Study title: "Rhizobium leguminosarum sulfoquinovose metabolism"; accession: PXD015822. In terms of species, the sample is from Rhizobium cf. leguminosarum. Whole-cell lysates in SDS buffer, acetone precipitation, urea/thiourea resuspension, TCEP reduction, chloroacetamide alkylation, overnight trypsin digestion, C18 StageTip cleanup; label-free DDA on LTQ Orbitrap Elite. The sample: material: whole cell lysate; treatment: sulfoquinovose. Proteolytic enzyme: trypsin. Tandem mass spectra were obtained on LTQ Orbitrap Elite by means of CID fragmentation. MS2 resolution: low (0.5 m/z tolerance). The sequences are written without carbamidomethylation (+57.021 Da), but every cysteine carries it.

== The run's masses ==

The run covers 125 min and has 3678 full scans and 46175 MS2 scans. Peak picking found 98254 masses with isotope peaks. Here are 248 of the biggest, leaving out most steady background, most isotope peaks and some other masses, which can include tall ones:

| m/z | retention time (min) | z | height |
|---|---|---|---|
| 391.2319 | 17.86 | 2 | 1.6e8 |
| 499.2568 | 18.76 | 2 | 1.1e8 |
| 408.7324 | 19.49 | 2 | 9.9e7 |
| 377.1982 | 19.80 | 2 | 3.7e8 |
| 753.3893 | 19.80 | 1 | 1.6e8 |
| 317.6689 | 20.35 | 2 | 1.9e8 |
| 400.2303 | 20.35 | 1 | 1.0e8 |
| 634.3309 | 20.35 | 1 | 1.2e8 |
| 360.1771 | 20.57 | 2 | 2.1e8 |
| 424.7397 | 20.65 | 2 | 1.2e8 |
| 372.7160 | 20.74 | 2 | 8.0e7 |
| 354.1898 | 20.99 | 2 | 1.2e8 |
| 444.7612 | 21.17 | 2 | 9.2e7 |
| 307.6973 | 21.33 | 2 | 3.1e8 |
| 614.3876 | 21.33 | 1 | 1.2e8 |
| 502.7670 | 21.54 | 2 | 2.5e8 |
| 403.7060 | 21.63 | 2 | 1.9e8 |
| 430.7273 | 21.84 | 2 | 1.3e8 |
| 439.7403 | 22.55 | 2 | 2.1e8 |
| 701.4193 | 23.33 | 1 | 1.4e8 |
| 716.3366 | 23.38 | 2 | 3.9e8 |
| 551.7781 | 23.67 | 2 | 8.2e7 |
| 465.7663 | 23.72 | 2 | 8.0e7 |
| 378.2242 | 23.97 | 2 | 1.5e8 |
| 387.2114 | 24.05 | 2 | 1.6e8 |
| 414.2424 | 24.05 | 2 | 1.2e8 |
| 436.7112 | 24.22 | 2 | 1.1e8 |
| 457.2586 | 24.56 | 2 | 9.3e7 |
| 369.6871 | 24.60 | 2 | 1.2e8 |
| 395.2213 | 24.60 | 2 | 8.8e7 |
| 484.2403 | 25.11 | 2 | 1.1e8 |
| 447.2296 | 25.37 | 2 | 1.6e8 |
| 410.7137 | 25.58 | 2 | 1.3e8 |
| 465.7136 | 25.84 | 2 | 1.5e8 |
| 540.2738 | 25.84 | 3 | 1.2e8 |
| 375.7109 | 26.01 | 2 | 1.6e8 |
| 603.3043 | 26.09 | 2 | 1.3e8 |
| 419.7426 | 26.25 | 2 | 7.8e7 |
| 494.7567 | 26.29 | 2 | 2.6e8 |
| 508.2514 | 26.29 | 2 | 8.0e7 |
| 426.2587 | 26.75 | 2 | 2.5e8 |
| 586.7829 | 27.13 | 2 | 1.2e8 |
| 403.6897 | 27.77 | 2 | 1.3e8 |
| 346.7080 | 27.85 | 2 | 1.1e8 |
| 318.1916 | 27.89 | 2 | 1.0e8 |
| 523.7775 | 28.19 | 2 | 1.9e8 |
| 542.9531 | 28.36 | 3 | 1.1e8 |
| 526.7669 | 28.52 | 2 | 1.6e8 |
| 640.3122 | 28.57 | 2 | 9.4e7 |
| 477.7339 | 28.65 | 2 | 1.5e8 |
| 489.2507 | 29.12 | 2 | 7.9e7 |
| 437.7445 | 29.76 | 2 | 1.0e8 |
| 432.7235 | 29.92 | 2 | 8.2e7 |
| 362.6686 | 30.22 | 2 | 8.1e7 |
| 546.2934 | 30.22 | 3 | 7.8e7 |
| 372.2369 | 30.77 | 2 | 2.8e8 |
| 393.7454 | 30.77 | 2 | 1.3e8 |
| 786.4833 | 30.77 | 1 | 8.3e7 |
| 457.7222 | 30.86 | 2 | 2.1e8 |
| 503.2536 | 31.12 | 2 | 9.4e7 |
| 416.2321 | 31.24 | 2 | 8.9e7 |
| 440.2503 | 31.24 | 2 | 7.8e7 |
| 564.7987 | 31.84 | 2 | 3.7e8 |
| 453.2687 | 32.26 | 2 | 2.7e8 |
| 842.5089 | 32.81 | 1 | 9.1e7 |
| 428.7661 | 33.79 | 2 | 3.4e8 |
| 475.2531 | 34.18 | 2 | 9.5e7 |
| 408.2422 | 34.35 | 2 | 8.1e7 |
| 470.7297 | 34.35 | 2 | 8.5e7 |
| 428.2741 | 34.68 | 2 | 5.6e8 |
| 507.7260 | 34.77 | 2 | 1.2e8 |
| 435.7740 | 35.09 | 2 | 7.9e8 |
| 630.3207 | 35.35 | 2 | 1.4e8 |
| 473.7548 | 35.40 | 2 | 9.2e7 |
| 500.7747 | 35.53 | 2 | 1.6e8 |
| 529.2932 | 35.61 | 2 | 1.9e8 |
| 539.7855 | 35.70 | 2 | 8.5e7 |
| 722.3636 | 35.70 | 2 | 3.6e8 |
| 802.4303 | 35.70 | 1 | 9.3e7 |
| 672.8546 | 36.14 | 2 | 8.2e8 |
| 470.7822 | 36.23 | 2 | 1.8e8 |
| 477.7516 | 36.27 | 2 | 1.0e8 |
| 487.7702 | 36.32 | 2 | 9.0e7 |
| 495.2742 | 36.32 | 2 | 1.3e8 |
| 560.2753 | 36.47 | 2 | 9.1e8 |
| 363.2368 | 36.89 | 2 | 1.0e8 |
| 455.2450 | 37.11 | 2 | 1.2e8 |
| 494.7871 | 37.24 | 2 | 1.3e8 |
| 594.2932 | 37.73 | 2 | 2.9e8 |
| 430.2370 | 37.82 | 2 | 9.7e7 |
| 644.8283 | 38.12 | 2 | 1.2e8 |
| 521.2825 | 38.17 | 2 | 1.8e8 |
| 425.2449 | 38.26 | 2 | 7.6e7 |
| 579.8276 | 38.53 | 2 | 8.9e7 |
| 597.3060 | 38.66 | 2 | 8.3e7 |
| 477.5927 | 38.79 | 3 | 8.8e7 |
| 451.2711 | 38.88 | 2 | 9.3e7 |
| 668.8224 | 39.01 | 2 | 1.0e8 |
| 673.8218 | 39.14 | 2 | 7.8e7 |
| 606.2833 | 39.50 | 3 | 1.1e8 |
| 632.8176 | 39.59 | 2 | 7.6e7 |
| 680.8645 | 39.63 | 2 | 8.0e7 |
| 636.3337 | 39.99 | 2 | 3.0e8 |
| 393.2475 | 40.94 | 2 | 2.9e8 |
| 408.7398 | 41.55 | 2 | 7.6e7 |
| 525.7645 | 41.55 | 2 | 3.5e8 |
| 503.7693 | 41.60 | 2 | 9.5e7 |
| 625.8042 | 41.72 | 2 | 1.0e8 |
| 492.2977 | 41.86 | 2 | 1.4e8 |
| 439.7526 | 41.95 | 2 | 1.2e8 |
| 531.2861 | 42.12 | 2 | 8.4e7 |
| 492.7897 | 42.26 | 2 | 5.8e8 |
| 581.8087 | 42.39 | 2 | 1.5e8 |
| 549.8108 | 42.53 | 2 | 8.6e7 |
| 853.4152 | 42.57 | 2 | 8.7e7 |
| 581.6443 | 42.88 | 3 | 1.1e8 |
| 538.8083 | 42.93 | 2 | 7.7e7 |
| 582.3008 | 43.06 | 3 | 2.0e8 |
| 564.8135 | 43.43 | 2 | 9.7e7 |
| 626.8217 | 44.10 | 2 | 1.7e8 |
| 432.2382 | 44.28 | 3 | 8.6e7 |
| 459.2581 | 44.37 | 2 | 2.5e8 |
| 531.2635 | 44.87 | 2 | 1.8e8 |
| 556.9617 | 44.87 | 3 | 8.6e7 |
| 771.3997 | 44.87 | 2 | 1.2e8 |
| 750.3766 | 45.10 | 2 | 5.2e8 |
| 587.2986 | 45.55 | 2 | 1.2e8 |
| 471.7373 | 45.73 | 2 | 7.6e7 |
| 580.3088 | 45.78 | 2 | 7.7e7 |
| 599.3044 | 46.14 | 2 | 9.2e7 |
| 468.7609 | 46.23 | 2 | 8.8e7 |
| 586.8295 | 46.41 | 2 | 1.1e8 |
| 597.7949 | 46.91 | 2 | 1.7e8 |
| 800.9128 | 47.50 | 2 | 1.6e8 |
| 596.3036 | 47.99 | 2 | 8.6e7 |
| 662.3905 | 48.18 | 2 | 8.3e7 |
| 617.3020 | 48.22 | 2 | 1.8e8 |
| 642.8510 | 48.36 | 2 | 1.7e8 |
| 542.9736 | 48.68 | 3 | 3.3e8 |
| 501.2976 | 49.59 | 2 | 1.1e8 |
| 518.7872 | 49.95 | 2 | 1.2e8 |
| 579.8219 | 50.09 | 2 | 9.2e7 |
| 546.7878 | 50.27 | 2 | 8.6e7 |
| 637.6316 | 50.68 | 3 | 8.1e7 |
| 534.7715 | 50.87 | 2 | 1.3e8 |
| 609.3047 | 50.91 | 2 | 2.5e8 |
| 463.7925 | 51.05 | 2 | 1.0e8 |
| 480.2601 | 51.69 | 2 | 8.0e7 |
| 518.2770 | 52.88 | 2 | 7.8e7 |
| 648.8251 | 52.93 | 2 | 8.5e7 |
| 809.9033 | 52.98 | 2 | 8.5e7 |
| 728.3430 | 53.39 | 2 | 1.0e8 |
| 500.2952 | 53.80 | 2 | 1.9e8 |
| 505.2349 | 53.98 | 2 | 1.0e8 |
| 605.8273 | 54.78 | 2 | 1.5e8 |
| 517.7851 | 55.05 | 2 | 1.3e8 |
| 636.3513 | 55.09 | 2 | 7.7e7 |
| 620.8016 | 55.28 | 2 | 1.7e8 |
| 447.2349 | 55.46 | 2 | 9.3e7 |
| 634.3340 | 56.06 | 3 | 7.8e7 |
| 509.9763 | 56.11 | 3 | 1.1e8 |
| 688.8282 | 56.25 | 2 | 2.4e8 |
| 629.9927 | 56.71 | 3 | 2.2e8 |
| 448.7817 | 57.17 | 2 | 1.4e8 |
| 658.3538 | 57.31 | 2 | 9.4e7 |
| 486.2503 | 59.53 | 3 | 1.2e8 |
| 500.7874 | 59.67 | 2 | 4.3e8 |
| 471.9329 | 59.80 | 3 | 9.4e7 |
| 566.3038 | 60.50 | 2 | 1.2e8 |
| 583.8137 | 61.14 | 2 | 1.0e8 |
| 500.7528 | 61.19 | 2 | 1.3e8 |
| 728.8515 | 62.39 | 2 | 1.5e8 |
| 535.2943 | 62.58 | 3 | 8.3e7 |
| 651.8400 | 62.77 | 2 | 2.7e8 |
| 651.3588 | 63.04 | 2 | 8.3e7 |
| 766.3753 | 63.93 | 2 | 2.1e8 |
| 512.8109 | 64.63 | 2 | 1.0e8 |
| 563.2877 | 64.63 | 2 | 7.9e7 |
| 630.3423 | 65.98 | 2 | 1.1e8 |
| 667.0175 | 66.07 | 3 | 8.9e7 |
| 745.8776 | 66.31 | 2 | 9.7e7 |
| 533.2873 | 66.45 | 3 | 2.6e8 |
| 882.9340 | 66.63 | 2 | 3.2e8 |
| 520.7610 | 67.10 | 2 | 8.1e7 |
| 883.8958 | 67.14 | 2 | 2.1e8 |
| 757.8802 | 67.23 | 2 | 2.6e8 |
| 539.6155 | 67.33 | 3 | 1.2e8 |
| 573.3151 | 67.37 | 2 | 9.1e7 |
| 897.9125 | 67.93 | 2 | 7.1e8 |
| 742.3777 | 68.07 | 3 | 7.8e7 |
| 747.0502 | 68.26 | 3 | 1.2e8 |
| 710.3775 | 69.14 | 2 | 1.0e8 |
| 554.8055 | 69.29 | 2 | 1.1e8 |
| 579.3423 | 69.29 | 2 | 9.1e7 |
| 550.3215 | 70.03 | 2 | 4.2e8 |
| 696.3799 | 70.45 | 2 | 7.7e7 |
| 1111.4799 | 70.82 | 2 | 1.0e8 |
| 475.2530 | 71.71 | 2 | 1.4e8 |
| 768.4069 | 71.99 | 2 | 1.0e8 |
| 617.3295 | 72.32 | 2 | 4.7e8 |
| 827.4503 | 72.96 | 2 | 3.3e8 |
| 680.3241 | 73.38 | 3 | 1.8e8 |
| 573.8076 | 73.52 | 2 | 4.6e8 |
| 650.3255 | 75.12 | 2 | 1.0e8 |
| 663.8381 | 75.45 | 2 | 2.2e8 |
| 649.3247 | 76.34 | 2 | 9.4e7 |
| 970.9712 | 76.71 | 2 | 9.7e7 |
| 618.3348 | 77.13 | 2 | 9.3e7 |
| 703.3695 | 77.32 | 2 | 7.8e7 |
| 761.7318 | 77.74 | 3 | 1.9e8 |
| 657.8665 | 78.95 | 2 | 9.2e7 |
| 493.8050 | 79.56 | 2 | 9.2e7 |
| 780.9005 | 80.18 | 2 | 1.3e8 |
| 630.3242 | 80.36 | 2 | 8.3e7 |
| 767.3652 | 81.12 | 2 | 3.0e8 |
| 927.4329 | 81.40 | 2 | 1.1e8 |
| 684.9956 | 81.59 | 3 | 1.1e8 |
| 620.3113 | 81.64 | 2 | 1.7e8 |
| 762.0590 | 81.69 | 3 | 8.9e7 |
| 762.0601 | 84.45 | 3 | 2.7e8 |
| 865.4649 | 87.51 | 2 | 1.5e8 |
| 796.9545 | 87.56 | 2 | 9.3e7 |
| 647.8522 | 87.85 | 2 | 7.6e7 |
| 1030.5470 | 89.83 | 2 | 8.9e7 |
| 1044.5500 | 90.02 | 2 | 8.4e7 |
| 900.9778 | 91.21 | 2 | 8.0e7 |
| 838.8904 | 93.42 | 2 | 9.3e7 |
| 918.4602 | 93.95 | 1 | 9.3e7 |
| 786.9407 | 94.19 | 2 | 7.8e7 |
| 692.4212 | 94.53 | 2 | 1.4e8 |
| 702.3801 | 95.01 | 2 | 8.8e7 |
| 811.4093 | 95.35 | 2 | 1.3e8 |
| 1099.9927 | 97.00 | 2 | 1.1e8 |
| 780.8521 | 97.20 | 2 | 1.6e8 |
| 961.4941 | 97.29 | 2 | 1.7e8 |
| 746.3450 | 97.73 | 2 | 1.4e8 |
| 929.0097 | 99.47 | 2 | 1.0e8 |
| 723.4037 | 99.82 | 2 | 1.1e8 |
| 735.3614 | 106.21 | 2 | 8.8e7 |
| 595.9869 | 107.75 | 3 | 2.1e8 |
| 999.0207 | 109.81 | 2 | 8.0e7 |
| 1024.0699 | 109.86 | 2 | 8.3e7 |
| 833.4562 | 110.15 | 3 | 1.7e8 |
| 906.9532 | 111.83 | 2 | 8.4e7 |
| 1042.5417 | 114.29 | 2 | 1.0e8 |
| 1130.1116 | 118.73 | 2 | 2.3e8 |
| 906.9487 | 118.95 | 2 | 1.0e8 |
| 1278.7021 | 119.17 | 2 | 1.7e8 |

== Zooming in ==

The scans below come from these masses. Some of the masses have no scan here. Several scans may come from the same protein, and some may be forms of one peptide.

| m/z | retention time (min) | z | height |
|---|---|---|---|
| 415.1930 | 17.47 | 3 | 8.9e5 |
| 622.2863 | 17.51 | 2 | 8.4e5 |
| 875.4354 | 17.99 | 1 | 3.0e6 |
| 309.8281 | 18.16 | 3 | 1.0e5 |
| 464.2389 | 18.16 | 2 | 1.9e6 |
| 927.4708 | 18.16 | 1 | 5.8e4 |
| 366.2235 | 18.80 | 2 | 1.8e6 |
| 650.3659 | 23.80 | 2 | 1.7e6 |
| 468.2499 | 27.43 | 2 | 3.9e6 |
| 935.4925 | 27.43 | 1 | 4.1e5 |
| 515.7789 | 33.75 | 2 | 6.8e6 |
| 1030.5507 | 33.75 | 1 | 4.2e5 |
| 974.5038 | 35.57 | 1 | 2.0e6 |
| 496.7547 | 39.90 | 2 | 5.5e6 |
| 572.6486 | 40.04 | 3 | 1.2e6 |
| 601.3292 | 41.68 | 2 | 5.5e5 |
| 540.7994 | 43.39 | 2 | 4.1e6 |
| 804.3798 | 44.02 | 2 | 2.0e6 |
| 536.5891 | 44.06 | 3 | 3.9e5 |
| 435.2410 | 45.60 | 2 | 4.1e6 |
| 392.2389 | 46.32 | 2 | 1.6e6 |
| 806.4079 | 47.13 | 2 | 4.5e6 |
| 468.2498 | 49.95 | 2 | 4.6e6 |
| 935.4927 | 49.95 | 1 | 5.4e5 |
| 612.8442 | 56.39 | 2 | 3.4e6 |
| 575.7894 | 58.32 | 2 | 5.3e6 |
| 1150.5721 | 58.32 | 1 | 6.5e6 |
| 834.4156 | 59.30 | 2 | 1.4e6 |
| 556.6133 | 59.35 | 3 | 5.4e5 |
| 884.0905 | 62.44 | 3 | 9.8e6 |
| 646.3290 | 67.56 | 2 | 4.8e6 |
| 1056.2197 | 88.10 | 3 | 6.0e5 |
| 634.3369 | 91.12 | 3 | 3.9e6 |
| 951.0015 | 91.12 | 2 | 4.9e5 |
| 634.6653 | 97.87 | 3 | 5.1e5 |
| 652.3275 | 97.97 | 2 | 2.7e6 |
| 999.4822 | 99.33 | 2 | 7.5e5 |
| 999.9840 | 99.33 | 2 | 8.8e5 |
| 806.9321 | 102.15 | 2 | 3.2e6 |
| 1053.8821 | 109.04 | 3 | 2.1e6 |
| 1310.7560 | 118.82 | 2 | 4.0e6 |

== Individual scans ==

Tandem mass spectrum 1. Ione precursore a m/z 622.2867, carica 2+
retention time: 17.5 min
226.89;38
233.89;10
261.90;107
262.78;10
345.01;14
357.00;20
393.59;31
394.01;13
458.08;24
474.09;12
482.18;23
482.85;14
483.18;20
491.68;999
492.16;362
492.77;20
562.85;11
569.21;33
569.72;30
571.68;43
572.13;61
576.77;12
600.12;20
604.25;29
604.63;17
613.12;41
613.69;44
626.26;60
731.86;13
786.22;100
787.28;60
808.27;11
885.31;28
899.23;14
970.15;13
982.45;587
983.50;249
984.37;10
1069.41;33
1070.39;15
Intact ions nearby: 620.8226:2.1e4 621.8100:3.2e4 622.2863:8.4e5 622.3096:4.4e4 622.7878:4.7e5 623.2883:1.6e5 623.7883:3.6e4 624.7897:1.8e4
Peptide: TCPVCGSHAVR (secure, 99%)
Peak annotations: 261.90 b2; 393.59 y7++; 458.08 b4; 482.18 y4; 491.68 y9++; 569.21 y5; 572.13 y10++; 600.12 b5-H2O; 613.12 precursor-H2O++; 626.26 y6; 786.22 y7; 787.28 y7 iso1; 885.31 y8; 899.23 b8; 982.45 y9; 983.50 y9 iso1; 1069.41 b10; 1070.39 b10 iso1

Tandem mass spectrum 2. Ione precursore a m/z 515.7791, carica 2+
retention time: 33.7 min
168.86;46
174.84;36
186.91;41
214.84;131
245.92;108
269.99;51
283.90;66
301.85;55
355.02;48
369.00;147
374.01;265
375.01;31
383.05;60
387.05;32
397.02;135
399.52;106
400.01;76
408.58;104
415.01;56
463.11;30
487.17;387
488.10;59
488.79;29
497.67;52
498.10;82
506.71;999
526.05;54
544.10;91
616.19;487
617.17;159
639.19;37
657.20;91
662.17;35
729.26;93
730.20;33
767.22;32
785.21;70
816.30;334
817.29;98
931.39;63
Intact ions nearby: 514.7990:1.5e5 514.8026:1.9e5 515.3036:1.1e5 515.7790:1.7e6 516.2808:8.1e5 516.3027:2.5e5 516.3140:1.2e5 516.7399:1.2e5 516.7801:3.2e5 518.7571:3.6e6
Peptide: VDSLELQAR (secure, 99%)
Peak annotations: 174.84 y1; 186.91 a2; 214.84 b2; 245.92 y2; 283.90 b3-H2O; 301.85 b3; 374.01 y3; 375.01 y3 iso1; 387.05 a4; 397.02 b4-H2O; 408.58 y7++; 415.01 b4; 487.17 y4; 488.10 y4 iso1; 506.71 precursor-H2O++; 526.05 b5-H2O; 544.10 b5; 616.19 y5; 617.17 y5 iso1; 639.19 b6-H2O; 657.20 b6; 729.26 y6; 730.20 y6 iso1; 767.22 b7-H2O; 785.21 b7; 816.30 y7; 817.29 y7 iso1; 931.39 y8

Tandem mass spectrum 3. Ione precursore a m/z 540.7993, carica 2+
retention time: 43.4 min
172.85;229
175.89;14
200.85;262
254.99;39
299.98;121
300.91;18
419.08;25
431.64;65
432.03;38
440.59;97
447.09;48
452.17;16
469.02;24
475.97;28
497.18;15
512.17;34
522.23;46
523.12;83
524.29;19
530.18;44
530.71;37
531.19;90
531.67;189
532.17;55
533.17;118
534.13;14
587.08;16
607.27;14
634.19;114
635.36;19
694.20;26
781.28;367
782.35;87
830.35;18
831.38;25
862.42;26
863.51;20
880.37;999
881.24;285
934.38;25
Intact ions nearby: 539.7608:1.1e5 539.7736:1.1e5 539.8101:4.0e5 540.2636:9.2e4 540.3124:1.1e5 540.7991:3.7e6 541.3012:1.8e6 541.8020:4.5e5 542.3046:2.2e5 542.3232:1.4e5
Peptide: TVVFTGSLEK (secure, 99%)
Peak annotations: 172.85 a2; 200.85 b2; 299.98 b3; 419.08 a4; 431.64 y8-H2O++; 440.59 y8++; 447.09 b4; 530.18 b5-H2O; 531.67 precursor-H2O++; 533.17 y5; 534.13 y5 iso1; 634.19 y6; 635.36 y6 iso1; 781.28 y7; 782.35 y7 iso1; 862.42 y8-H2O; 880.37 y8; 881.24 y8 iso1; 934.38 b9

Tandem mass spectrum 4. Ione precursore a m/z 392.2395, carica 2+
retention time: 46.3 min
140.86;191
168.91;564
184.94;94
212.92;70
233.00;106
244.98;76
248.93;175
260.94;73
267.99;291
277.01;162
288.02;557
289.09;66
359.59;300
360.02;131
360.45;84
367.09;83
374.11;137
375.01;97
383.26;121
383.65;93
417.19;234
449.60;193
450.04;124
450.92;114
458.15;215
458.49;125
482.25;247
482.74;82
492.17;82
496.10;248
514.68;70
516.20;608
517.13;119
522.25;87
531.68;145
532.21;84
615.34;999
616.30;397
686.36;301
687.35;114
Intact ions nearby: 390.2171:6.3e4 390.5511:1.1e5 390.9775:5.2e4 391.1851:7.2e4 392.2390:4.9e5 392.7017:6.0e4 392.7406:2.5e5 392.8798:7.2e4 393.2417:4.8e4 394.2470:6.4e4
Peptide: PAVVEIR (secure, 98%)
Peak annotations: 140.86 a2; 168.91 b2; 267.99 b3; 288.02 y2; 367.09 b4; 383.26 precursor-H2O++; 417.19 y3; 496.10 b5; 516.20 y4; 517.13 y4 iso1; 615.34 y5; 616.30 y5 iso1; 686.36 y6; 687.35 y6 iso1

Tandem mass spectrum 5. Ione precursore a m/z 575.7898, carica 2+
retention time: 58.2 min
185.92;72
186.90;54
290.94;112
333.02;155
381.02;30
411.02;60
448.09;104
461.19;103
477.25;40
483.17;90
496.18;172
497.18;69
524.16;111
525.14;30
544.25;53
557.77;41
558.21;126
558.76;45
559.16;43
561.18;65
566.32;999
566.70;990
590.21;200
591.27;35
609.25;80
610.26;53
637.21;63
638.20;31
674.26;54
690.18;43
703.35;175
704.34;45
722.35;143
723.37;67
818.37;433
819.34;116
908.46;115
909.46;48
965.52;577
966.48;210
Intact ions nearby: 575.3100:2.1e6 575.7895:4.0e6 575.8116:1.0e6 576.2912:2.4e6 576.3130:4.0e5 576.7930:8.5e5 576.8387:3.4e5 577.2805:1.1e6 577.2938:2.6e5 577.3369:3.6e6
Peptide: NAFDIEGLGSK (secure, 99%)
Peak annotations: 185.92 b2; 290.94 y3; 333.02 b3; 448.09 b4; 461.19 y5; 483.17 y9++; 544.25 b5-NH3; 561.18 b5; 566.32 precursor-H2O++; 590.21 y6; 591.27 y6 iso1; 690.18 b6; 703.35 y7; 704.34 y7 iso1; 818.37 y8; 819.34 y8 iso1; 965.52 y9; 966.48 y9 iso1

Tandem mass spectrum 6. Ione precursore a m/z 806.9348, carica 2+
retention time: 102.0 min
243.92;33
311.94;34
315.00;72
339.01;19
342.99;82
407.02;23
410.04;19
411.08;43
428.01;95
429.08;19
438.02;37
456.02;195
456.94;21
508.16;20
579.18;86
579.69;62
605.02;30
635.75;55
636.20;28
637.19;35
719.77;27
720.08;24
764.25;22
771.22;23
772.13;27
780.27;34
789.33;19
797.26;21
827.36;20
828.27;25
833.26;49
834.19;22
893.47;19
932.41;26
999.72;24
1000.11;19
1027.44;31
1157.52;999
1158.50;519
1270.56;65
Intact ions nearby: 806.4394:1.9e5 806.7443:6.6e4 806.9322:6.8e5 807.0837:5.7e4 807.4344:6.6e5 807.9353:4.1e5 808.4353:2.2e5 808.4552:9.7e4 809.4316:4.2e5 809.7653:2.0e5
Peptide: AGDVIPQVLDVVMEK (secure, 99%)
Peak annotations: 243.92 b3; 315.00 a4; 342.99 b4; 407.02 y3; 428.01 a5; 438.02 b5-H2O; 456.02 b5; 456.94 b5 iso1; 579.18 y10++; 635.75 y11++; 720.08 y6; 771.22 y14++; 780.27 b8; 833.26 y7; 834.19 y7 iso1; 932.41 y8; 1157.52 y10; 1158.50 y10 iso1; 1270.56 y11

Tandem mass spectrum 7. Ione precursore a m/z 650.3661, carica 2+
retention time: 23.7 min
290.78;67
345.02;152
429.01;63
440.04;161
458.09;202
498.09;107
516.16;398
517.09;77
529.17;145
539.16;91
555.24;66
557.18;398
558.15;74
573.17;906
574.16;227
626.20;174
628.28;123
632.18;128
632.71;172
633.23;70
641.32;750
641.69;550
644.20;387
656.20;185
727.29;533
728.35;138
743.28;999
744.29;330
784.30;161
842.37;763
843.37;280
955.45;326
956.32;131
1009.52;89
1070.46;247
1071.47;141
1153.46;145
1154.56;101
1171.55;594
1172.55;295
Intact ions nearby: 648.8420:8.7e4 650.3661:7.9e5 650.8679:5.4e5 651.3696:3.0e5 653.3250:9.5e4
Peptide: KTDIVVAGPGAGSK (secure, 99%)
Peak annotations: 345.02 b3; 440.04 b4-H2O; 458.09 b4; 498.09 y6-H2O; 516.16 y6; 517.09 y6 iso1; 529.17 a5; 539.16 b5-H2O; 555.24 y7-H2O; 557.18 b5; 558.15 b5 iso1; 573.17 y7; 574.16 y7 iso1; 626.20 y8-H2O; 628.28 a6; 641.32 precursor-H2O++; 644.20 y8; 656.20 b6; 727.29 b7; 728.35 b7 iso1; 743.28 y9; 744.29 y9 iso1; 784.30 b8; 842.37 y10; 843.37 y10 iso1; 955.45 y11; 956.32 y11 iso1; 1009.52 b11; 1070.46 y12; 1071.47 y12 iso1; 1153.46 b13; 1154.56 b13 iso1; 1171.55 y13; 1172.55 y13 iso1

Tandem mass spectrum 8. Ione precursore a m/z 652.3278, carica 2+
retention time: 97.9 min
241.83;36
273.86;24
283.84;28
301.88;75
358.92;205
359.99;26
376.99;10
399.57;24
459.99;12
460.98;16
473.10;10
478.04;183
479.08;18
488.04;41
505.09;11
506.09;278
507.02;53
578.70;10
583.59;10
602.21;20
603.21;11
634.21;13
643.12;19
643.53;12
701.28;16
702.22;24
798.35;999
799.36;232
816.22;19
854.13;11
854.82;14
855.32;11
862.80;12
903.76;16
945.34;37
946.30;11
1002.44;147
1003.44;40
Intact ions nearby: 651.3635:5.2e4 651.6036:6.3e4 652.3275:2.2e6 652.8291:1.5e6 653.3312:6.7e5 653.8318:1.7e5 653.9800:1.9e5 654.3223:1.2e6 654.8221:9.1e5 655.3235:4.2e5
Peptide: DWGFPVNPLMK (secure, 99%)
Peak annotations: 273.86 a2; 283.84 b2-H2O; 358.92 b3; 359.99 b3 iso1; 399.57 y7++; 478.04 a4; 488.04 b4-H2O; 506.09 b4; 507.02 b4 iso1; 602.21 y5; 702.22 b6; 798.35 y7; 799.36 y7 iso1; 816.22 b7; 945.34 y8; 946.30 y8 iso1; 1002.44 y9; 1003.44 y9 iso1

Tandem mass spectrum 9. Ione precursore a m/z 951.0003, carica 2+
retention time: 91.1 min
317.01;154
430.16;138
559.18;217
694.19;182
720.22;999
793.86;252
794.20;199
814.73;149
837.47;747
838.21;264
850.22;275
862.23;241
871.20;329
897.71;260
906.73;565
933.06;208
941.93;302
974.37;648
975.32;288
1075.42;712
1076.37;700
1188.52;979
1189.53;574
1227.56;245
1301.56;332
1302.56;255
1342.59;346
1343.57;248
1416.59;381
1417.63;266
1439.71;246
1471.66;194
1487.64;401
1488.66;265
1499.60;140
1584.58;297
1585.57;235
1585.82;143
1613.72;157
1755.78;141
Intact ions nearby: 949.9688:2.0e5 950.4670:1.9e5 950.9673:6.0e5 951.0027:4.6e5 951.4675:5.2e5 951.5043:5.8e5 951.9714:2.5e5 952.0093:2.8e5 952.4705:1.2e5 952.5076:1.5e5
Peptide: LNSVADILTHYDEIGLK (secure, 99%)
Peak annotations: 317.01 y3; 430.16 y4; 559.18 y5; 793.86 y14++; 837.47 y7 or y15++; 941.93 precursor-H2O++; 974.37 y8; 975.32 y8 iso1; 1075.42 y9; 1188.52 y10; 1189.53 y10 iso1; 1227.56 b11; 1301.56 y11; 1302.56 y11 iso1; 1342.59 b12; 1343.57 b12 iso1; 1416.59 y12; 1417.63 y12 iso1; 1471.66 b13; 1487.64 y13; 1488.66 y13 iso1; 1584.58 b14; 1585.57 b14 iso1; 1613.72 a15

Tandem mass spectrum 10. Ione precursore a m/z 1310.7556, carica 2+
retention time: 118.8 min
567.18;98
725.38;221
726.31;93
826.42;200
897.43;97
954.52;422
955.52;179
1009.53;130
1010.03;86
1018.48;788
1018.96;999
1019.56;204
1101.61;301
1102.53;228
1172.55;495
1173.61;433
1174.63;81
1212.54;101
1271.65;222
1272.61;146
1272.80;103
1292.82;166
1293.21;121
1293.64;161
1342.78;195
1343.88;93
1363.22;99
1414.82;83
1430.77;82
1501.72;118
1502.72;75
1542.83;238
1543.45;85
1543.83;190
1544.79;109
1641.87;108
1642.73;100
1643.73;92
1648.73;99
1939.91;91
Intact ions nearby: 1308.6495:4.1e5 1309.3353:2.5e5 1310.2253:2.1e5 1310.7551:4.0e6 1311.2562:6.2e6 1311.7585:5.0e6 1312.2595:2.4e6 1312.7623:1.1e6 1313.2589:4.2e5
Peptide: LGIISTPPSLVEAAVAFGATPIQVLR (uncertain, 45%); or LGIISTPPSLVEAAVAFGATPLQVLR (uncertain, 45%)
The I/L forms fit the peaks equally well.
Peak annotations for the first candidate: 567.18 b6-H2O; 725.38 y6; 726.31 y6 iso1; 826.42 y7; 897.43 y8; 954.52 y9; 955.52 y9 iso1; 1009.53 y20-H2O++; 1018.96 y20++; 1101.61 y10; 1102.53 y10 iso1; 1172.55 y11; 1173.61 y11 iso1; 1271.65 y12; 1272.61 y12 iso1; 1342.78 y13; 1343.88 y13 iso1; 1430.77 b15-H2O; 1501.72 b16-H2O; 1502.72 b16-H2O iso1; 1542.83 y15; 1641.87 y16; 1642.73 y16 iso1

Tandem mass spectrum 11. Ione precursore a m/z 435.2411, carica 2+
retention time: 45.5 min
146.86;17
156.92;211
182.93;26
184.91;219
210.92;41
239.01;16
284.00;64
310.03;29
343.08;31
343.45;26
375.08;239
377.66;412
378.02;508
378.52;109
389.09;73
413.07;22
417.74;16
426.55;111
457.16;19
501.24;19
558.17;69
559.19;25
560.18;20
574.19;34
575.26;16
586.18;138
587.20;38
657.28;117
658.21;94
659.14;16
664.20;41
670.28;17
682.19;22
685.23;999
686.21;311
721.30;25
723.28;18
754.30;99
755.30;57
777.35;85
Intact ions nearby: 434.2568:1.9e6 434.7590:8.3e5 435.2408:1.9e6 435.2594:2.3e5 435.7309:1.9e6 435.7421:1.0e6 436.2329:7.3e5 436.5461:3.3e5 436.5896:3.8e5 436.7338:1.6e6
Peptide: AIVEFYK (favoured, 75%); or IAVEYFK (outside chance, 20%)
Different peptides fit this precursor.
Peak annotations for the first candidate: 156.92 a2; 184.91 b2; 284.00 b3; 310.03 y2; 343.08 y5++; 413.07 b4; 457.16 y3; 586.18 y4; 587.20 y4 iso1; 685.23 y5; 686.21 y5 iso1; 723.28 b6

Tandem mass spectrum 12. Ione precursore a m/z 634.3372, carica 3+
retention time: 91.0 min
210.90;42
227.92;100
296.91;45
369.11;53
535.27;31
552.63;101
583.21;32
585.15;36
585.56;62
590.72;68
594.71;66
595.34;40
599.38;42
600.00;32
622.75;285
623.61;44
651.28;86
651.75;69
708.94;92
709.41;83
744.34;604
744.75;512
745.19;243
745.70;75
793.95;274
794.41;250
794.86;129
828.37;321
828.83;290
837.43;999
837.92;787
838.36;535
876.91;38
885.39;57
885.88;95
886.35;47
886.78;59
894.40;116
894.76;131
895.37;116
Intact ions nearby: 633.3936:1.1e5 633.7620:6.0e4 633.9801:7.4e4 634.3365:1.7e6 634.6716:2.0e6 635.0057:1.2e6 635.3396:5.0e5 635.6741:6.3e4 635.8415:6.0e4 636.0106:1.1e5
Peptide: LNSVADILTHYDEIGLK (secure, 99%)
Peak annotations: 227.92 b2; 583.21 b6-NH3; 594.71 y10++; 651.28 y11++; 708.94 y12++; 744.34 y13++; 793.95 y14++; 828.83 y15-H2O++ or y15-NH3++; 837.43 y7; 837.92 y15++; 894.76 y16++

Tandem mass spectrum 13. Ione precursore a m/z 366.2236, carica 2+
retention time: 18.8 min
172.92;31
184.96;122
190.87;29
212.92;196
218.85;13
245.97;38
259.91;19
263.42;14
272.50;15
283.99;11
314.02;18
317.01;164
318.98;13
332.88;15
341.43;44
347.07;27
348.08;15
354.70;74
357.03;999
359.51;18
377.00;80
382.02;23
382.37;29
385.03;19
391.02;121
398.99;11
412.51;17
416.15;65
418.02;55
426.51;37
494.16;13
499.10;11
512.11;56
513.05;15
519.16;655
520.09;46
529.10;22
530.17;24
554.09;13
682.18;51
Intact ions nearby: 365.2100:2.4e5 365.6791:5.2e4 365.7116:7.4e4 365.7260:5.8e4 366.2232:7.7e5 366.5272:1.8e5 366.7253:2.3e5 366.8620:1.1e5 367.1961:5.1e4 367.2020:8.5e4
Peptide: unknown

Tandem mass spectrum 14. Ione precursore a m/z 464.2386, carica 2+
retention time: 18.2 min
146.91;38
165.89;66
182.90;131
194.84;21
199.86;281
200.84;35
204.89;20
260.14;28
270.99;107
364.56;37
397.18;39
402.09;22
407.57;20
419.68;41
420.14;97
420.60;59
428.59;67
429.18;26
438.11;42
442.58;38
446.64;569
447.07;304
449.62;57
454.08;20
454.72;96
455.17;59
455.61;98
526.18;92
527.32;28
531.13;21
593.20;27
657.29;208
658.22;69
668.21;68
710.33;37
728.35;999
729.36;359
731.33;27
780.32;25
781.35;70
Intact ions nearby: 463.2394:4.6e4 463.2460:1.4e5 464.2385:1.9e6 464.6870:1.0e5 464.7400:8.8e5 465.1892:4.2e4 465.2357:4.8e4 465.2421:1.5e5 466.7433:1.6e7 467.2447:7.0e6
Peptide: AQAMEHLK (secure, 99%)
Peak annotations: 146.91 y1; 182.90 b2-NH3; 199.86 b2; 260.14 y2; 270.99 b3; 397.18 y3; 402.09 b4; 420.14 y7-H2O++ or y7-NH3++; 455.17 precursor-H2O++; 526.18 y4; 527.32 y4 iso1; 531.13 b5; 657.29 y5; 658.22 y5 iso1; 668.21 b6; 710.33 y6-H2O; 728.35 y6; 729.36 y6 iso1; 781.35 b7

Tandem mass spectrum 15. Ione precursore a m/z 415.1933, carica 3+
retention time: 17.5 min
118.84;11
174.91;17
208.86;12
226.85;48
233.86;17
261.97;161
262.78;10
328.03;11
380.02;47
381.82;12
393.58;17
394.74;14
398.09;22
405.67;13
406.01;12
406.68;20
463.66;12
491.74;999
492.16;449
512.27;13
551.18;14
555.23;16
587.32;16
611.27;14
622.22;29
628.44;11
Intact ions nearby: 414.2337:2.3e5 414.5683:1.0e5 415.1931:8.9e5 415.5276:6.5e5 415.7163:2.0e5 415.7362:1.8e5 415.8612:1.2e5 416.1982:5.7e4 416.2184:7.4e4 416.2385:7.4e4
Peptide: TCPVCGSHAVR (probable, 90%)
Peak annotations: 261.97 b2; 491.74 y9++

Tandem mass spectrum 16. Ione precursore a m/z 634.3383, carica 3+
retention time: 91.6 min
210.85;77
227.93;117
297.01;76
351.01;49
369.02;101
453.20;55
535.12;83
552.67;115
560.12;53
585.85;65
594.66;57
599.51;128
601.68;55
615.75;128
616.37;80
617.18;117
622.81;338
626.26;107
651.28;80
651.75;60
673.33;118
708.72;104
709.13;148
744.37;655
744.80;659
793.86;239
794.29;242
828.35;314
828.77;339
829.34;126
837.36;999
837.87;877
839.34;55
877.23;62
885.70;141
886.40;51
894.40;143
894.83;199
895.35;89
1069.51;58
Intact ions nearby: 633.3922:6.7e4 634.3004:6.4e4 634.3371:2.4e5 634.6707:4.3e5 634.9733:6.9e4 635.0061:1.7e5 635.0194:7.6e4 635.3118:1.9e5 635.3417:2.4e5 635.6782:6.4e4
The same precursor as scan 12. Recurring here: that scan's y7, y10++, y11++, y12++, y13++, y14++, y15++ and y16++.
Peptide: LNSVADILTHYDEIGLK (secure, 99%)
Peak annotations: 227.93 b2; 297.01 b3-H2O; 585.85 y10-H2O++; 594.66 y10++; 651.28 y11++; 709.13 y12++; 744.80 y13++; 794.29 y14++; 828.35 y15-H2O++; 837.36 y7; 837.87 y15++; 894.83 y16++

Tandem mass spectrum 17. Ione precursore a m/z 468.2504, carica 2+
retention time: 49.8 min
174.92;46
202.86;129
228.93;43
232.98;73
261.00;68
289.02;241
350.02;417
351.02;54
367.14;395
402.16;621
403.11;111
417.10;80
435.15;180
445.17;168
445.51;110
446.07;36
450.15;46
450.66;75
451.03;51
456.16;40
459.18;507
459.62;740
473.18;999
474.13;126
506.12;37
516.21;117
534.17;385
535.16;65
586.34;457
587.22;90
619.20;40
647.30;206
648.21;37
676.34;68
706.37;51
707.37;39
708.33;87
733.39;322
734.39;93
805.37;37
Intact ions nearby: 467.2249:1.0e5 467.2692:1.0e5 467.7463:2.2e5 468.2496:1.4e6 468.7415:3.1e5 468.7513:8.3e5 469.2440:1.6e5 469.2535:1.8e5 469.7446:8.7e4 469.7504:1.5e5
Peptide: SDFLALNR (secure, 99%)
Peak annotations: 202.86 b2; 289.02 y2; 350.02 b3; 351.02 b3 iso1; 367.14 y6++; 402.16 y3; 403.11 y3 iso1; 435.15 a4; 445.17 b4-H2O; 456.16 y4-NH3; 459.62 precursor-H2O++; 473.18 y4; 474.13 y4 iso1; 506.12 a5; 516.21 b5-H2O; 534.17 b5; 535.16 b5 iso1; 586.34 y5; 587.22 y5 iso1; 619.20 a6; 647.30 b6; 648.21 b6 iso1; 733.39 y6; 734.39 y6 iso1

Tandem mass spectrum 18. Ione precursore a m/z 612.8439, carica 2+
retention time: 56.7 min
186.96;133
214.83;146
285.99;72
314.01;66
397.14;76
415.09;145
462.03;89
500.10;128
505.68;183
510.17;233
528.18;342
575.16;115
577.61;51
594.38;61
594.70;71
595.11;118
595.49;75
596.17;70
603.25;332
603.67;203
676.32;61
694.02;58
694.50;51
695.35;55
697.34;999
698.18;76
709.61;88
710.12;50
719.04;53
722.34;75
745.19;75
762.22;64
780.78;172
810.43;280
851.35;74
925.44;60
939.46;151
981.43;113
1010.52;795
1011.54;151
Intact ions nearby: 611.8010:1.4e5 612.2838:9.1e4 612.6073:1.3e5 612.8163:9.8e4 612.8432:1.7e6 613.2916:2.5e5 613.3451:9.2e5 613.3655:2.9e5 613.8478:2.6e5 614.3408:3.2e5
Peptide: TIAEIPNELPK (secure, 99%)
Peak annotations: 186.96 a2; 285.99 b3; 397.14 b4-H2O; 415.09 b4; 505.68 y9++; 510.17 b5-H2O; 528.18 b5; 603.67 precursor-H2O++; 697.34 y6; 698.18 y6 iso1; 722.34 b7-NH3; 810.43 y7; 851.35 b8-NH3; 939.46 y8; 981.43 b9; 1010.52 y9; 1011.54 y9 iso1

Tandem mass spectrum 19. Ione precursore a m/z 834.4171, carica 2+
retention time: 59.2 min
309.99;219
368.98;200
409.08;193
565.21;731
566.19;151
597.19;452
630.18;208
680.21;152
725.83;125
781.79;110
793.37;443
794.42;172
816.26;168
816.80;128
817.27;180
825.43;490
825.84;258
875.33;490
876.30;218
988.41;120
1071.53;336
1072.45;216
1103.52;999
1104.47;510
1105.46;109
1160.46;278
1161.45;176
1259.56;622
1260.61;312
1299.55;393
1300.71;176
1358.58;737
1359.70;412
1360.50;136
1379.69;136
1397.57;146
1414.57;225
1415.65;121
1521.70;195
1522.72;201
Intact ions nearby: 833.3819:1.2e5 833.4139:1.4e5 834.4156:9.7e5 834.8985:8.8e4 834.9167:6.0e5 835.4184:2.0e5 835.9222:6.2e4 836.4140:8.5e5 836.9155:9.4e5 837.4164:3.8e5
Peptide: RPDLDYDIDGVVYK (secure, 99%)
Peak annotations: 309.99 y2; 368.98 b3; 409.08 y3; 565.21 y5; 566.19 y5 iso1; 597.19 b5; 630.18 b11++; 680.21 y6; 793.37 y7; 794.42 y7 iso1; 825.43 precursor-H2O++; 875.33 b7; 876.30 b7 iso1; 988.41 b8; 1071.53 y9; 1072.45 y9 iso1; 1103.52 b9; 1104.47 b9 iso1; 1160.46 b10; 1161.45 b10 iso1; 1259.56 b11; 1260.61 b11 iso1; 1299.55 y11; 1300.71 y11 iso1; 1358.58 b12; 1359.70 b12 iso1; 1397.57 y12-NH3; 1414.57 y12; 1415.65 y12 iso1; 1521.70 b13; 1522.72 b13 iso1

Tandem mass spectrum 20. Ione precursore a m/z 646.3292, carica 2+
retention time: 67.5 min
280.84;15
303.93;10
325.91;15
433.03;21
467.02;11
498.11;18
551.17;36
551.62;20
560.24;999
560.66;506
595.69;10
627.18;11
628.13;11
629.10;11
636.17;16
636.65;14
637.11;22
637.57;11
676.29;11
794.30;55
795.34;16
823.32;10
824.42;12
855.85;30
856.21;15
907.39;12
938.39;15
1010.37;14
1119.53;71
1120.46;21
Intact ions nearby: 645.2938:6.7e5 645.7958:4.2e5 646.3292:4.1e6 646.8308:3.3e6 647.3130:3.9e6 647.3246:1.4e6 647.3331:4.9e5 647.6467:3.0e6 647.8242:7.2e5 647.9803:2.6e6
Peptide: TAPDIFTLEER (probable, 95%)
Peak annotations: 433.03 y3; 551.17 y9-H2O++; 560.24 y9++; 637.11 precursor-H2O++; 794.30 y6; 795.34 y6 iso1; 1119.53 y9; 1120.46 y9 iso1

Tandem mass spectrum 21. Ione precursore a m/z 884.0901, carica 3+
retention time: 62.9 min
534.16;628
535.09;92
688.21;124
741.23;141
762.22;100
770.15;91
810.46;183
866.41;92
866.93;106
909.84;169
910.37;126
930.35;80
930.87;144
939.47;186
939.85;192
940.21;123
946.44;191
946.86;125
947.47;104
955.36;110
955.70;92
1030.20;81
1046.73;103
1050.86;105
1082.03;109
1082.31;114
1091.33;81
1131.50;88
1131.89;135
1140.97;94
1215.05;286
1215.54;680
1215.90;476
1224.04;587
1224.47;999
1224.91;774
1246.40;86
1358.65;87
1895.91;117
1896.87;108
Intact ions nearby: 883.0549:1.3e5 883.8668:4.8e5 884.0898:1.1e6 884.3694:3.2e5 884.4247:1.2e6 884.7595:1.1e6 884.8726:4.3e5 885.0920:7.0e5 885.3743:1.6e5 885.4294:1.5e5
Peptide: unknown

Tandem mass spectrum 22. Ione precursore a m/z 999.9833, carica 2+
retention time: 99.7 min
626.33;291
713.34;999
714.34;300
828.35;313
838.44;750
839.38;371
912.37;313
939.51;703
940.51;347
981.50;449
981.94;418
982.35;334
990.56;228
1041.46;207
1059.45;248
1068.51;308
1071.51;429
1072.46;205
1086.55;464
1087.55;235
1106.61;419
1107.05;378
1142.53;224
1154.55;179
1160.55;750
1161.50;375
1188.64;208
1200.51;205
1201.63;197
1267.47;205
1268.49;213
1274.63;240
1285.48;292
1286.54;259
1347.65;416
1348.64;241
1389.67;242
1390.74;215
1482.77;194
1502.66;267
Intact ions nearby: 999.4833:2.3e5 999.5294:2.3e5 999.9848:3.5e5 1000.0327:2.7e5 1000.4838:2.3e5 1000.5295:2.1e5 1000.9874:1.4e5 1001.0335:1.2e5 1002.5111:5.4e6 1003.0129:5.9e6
Peptide: QIDFFFENEDPSLQIR selected as M+1 (probable, 90%)
Peak annotations: 713.34 y6; 714.34 y6 iso1; 828.35 y7; 990.56 precursor-H2O++; 1041.46 b8; 1071.51 y9; 1072.46 y9 iso1; 1200.51 y10; 1267.47 b10-H2O; 1268.49 b10-NH3; 1285.48 b10; 1286.54 b10 iso1; 1347.65 y11; 1348.64 y11 iso1

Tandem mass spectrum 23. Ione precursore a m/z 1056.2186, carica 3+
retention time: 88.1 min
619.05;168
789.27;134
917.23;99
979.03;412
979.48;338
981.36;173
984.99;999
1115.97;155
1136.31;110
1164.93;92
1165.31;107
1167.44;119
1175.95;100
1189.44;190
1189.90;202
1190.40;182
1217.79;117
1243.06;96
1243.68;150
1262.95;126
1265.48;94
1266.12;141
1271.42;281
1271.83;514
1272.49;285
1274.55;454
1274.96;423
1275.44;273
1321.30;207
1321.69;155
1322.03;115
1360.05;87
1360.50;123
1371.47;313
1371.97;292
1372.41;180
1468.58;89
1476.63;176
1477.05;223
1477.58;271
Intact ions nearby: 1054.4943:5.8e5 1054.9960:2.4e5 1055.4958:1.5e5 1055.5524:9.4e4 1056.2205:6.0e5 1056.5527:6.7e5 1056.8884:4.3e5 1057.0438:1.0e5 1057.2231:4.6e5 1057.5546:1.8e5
Peptide: LTPITVGGVVVTNATLHNADYIQGIGNSGER (probable, 90%)
Peak annotations: 619.05 y6; 789.27 y8; 917.23 y9; 984.99 y29+++; 1115.97 y21++; 1165.31 y22++; 1189.90 b23++; 1243.06 y24++; 1271.83 y25++; 1274.55 b25++; 1321.30 y26++; 1360.50 b27++; 1371.47 y27++; 1477.05 y29++

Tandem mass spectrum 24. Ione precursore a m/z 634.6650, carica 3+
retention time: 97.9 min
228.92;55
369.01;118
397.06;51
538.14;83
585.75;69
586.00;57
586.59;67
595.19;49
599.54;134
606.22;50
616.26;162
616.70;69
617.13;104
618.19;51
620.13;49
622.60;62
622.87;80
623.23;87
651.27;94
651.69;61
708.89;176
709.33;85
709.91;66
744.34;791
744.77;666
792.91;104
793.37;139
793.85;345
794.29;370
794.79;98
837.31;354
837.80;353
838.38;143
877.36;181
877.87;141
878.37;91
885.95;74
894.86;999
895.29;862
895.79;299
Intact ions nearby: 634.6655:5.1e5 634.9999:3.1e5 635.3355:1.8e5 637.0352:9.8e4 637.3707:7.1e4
Against scan 16, the neutral mass is about 0.98 Da heavier. The peaks in common include scan 16's y11++, y12++, y13++, y14++, y15++ and y16++.
Peptide: LN[Deamidated]SVADILTHYDEIGLK (favoured, 65%)
Peak annotations: 228.92 b2; 538.14 y9++; 585.75 y10-H2O++; 595.19 y10++; 651.27 y11++; 708.89 y12++; 744.34 y13++; 793.37 b14++; 794.29 y14++; 837.80 y15++; 885.95 y16-H2O++; 894.86 y16++

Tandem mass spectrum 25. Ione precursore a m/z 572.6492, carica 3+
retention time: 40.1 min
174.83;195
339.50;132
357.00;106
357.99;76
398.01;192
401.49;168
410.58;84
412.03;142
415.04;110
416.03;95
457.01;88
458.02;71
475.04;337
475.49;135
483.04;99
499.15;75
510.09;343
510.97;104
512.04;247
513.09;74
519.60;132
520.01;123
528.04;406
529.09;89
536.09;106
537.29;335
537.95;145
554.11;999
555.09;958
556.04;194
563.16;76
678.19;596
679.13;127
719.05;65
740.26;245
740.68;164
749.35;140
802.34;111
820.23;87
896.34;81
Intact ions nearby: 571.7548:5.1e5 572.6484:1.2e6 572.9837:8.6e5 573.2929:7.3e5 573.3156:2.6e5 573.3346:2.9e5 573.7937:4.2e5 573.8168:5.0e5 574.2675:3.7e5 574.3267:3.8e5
Peptide: HVGAAPSVTFAPVVHAR (favoured, 70%)
Peak annotations: 174.83 y1; 339.50 y6++; 410.58 b9++; 475.04 y14+++ or b10-H2O++; 499.15 y9++; 519.60 b11++; 563.16 y5-H2O; 678.19 y6; 679.13 y6 iso1; 719.05 b8; 740.26 y15++; 749.35 y7; 802.34 b9-H2O; 820.23 b9; 896.34 y8

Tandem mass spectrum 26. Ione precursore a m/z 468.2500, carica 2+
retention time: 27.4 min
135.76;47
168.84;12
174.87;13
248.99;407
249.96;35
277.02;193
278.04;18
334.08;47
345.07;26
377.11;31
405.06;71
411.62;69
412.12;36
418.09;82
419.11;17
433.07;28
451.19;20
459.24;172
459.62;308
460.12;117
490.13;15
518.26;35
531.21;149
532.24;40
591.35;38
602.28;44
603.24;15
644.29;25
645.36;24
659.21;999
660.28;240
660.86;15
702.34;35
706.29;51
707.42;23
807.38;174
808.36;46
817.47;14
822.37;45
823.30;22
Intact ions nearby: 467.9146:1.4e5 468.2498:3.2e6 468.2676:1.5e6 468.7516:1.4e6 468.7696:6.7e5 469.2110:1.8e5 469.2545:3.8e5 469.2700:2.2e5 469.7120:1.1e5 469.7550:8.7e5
Peptide: LYGAINER (secure, 99%)
Peak annotations: 248.99 a2; 277.02 b2; 334.08 b3; 377.11 a4; 405.06 b4; 411.62 y7++; 418.09 y3; 419.11 y3 iso1; 459.62 precursor-H2O++; 518.26 b5; 531.21 y4; 532.24 y4 iso1; 602.28 y5; 603.24 y5 iso1; 659.21 y6; 660.28 y6 iso1; 822.37 y7; 823.30 y7 iso1

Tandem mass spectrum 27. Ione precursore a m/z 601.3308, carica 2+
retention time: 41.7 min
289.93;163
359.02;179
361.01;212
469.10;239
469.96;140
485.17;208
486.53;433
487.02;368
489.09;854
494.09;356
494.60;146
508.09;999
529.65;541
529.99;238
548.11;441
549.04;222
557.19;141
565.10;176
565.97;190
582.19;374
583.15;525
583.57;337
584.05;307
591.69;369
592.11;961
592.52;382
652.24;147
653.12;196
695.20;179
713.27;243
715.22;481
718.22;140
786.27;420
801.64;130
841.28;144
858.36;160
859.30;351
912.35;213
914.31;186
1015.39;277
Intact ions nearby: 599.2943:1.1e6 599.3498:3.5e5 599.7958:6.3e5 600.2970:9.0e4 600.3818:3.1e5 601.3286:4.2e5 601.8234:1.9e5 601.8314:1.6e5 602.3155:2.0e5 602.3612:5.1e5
Peptide: SVTQALIQADR (secure, 99%)
Peak annotations: 289.93 y2; 361.01 y3; 469.10 b5-H2O; 487.02 b5; 489.09 y4; 508.09 y9++; 582.19 b6-H2O; 583.15 b6-NH3; 592.11 precursor-H2O++; 695.20 b7-H2O; 713.27 b7; 715.22 y6; 786.27 y7; 841.28 b8; 912.35 b9; 914.31 y8; 1015.39 y9

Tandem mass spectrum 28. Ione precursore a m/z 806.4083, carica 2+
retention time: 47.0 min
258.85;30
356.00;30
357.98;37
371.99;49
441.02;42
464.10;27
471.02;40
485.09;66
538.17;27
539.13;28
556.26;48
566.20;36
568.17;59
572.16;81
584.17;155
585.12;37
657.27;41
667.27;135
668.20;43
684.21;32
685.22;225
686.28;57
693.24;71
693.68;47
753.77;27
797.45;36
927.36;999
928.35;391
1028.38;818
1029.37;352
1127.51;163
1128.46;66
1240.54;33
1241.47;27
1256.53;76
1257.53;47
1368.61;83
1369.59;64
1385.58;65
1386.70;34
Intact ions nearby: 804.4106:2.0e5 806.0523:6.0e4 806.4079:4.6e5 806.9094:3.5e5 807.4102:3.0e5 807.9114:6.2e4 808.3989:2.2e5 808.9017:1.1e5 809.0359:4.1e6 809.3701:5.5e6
Peptide: LIEEVTPEEAEQPK (uncertain, 50%); or LLEEVTPEEAEQPK (uncertain, 50%)
The I/L forms fit the peaks equally well.
Peak annotations for the first candidate: 356.00 b3; 371.99 y3; 464.10 y8++; 485.09 b4; 556.26 a5; 566.20 b5-H2O; 572.16 y5; 584.17 b5; 585.12 b5 iso1; 657.27 a6; 667.27 b6-H2O; 668.20 b6-H2O iso1; 685.22 b6; 686.28 b6 iso1; 693.24 y12++; 797.45 precursor-H2O++; 927.36 y8; 928.35 y8 iso1; 1028.38 y9; 1029.37 y9 iso1; 1127.51 y10; 1128.46 y10 iso1; 1240.54 b11; 1241.47 b11 iso1; 1256.53 y11; 1257.53 y11 iso1; 1368.61 b12; 1369.59 b12 iso1; 1385.58 y12; 1386.70 y12 iso1

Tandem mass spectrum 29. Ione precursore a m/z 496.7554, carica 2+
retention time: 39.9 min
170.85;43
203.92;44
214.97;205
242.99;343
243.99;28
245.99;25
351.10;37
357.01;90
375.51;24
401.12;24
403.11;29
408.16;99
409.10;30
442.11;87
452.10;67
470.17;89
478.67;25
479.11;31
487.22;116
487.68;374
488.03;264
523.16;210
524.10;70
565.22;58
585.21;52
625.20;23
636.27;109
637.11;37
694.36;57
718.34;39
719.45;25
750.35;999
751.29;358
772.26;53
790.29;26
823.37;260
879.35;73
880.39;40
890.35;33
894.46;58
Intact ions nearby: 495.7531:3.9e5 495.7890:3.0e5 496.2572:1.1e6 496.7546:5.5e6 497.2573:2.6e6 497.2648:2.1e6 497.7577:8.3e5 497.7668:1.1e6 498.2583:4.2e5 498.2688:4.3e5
Peptide: LENIDGFGK (secure, 99%)
Peak annotations: 203.92 y2; 214.97 a2; 242.99 b2; 351.10 y3; 357.01 b3; 408.16 y4; 409.10 y4 iso1; 442.11 a4; 452.10 b4-H2O; 470.17 b4; 487.68 precursor-H2O++; 523.16 y5; 524.10 y5 iso1; 585.21 b5; 625.20 b6-NH3; 636.27 y6; 637.11 y6 iso1; 750.35 y7; 751.29 y7 iso1; 772.26 b7-NH3; 879.35 y8; 880.39 y8 iso1

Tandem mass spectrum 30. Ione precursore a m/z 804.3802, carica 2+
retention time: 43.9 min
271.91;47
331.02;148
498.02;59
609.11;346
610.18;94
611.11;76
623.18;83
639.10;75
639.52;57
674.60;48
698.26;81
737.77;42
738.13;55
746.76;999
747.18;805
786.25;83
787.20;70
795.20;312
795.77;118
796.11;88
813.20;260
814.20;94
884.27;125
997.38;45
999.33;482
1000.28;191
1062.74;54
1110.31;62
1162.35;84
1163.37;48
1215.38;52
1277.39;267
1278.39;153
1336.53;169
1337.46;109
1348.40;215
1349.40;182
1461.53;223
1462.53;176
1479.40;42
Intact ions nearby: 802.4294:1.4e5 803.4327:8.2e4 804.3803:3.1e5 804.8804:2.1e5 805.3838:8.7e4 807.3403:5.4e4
Peptide: DRPEISDADYDALK (secure, 99%)
Peak annotations: 271.91 b2; 331.02 y3; 498.02 b4; 609.11 y5; 610.18 y5 iso1; 639.10 b11++; 674.60 b12++; 698.26 b6; 737.77 y13-H2O++; 746.76 y13++; 813.20 b7; 814.20 b7 iso1; 884.27 b8; 997.38 y9; 999.33 b9; 1000.28 b9 iso1; 1110.31 y10; 1162.35 b10; 1163.37 b10 iso1; 1277.39 b11; 1278.39 b11 iso1; 1336.53 y12; 1337.46 y12 iso1; 1348.40 b12; 1349.40 b12 iso1; 1461.53 b13; 1462.53 b13 iso1

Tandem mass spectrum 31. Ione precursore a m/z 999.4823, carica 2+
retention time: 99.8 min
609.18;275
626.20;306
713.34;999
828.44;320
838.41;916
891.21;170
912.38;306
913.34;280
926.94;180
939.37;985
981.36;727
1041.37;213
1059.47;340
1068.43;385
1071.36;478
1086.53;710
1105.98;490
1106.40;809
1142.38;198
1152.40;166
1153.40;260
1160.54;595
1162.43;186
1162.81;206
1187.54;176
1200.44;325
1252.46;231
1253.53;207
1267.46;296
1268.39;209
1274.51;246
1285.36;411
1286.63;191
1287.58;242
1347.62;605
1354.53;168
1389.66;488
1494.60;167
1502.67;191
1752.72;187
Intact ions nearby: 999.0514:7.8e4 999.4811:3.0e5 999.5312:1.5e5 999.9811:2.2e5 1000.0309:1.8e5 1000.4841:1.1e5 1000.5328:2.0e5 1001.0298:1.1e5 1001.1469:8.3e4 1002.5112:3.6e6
Peptide: QIDFFFENEDPSLQIR (probable, 90%)
Peak annotations: 713.34 y6; 828.44 y7; 1041.37 b8; 1071.36 y9; 1142.38 a9; 1152.40 b9-H2O; 1153.40 b9-NH3; 1200.44 y10; 1267.46 b10-H2O; 1285.36 b10; 1347.62 y11; 1354.53 a11; 1494.60 y12

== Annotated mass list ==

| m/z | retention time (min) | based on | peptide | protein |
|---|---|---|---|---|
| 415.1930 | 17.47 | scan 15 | TCPVCGSHAVR | ligA |
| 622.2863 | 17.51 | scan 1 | TCPVCGSHAVR | ligA |
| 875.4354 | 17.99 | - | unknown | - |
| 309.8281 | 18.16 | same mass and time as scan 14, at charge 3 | AQAMEHLK | ligA |
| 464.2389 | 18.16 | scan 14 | AQAMEHLK | ligA |
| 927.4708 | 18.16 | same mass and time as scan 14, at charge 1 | AQAMEHLK | ligA |
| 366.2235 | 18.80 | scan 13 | unknown | - |
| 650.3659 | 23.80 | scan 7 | KTDIVVAGPGAGSK | ligA |
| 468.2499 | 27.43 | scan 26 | LYGAINER | ligA |
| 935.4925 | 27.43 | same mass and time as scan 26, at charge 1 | LYGAINER | ligA |
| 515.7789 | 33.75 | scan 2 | VDSLELQAR | ligA |
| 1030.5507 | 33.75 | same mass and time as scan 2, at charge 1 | VDSLELQAR | ligA |
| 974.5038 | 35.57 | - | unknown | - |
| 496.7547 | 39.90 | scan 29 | LENIDGFGK | a variant or close relative of ligA |
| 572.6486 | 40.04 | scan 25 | HVGAAPSVTFAPVVHAR (uncertain) | ligA, if the peptide is right |
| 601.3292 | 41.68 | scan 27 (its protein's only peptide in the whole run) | SVTQALIQADR | Type II secretion system protein (A0A179BTB6) (rests on one peptide) |
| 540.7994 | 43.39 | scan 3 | TVVFTGSLEK | ligA |
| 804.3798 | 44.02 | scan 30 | DRPEISDADYDALK | ligA |
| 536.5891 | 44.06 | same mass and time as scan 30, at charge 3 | DRPEISDADYDALK | ligA |
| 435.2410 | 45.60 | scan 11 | AIVEFYK (uncertain) | ligA, if the peptide is right |
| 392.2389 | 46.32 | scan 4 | PAVVEIR | ligA |
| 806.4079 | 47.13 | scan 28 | LIEEVTPEEAEQPK (I or L uncertain) | ligA |
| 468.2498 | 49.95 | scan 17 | SDFLALNR | ligA |
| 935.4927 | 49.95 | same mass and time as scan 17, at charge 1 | SDFLALNR | ligA |
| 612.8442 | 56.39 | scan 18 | TIAEIPNELPK | ligA |
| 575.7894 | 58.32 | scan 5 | NAFDIEGLGSK | ligA |
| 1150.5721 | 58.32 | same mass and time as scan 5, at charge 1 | NAFDIEGLGSK | ligA |
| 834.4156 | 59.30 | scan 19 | RPDLDYDIDGVVYK | ligA |
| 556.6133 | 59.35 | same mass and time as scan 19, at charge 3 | RPDLDYDIDGVVYK | ligA |
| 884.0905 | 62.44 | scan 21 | unknown | - |
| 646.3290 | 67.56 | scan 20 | TAPDIFTLEER | ligA |
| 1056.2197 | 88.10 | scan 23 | LTPITVGGVVVTNATLHNADYIQGIGNSGER | ligA |
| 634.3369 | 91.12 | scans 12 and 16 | LNSVADILTHYDEIGLK | ligA |
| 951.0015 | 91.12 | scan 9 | LNSVADILTHYDEIGLK | ligA |
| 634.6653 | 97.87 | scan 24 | LN[Deamidated]SVADILTHYDEIGLK (uncertain) | ligA, if the peptide is right |
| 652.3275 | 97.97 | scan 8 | DWGFPVNPLMK | ligA |
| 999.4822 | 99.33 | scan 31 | QIDFFFENEDPSLQIR | ligA |
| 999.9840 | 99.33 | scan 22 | QIDFFFENEDPSLQIR selected as M+1 | ligA |
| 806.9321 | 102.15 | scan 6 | AGDVIPQVLDVVMEK | ligA |
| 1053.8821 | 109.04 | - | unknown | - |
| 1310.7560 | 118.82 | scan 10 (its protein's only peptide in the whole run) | LGIISTPPSLVEAAVAFGATPIQVLR (I or L uncertain) | gbuB (rests on one peptide) |

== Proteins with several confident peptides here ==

- Scans 1, 2, 3, 4, 5, 6, 7, 8, 9, 12, 14, 15, 16, 17, 18, 19, 20, 22, 23, 26, 28, 29, 30 and 31: 20 peptides of DNA ligase (ligA, A0A7Y2R5Y0, Rhizobium laguerreae) or of its close relatives. Scans 11, 24 and 25 may belong here too.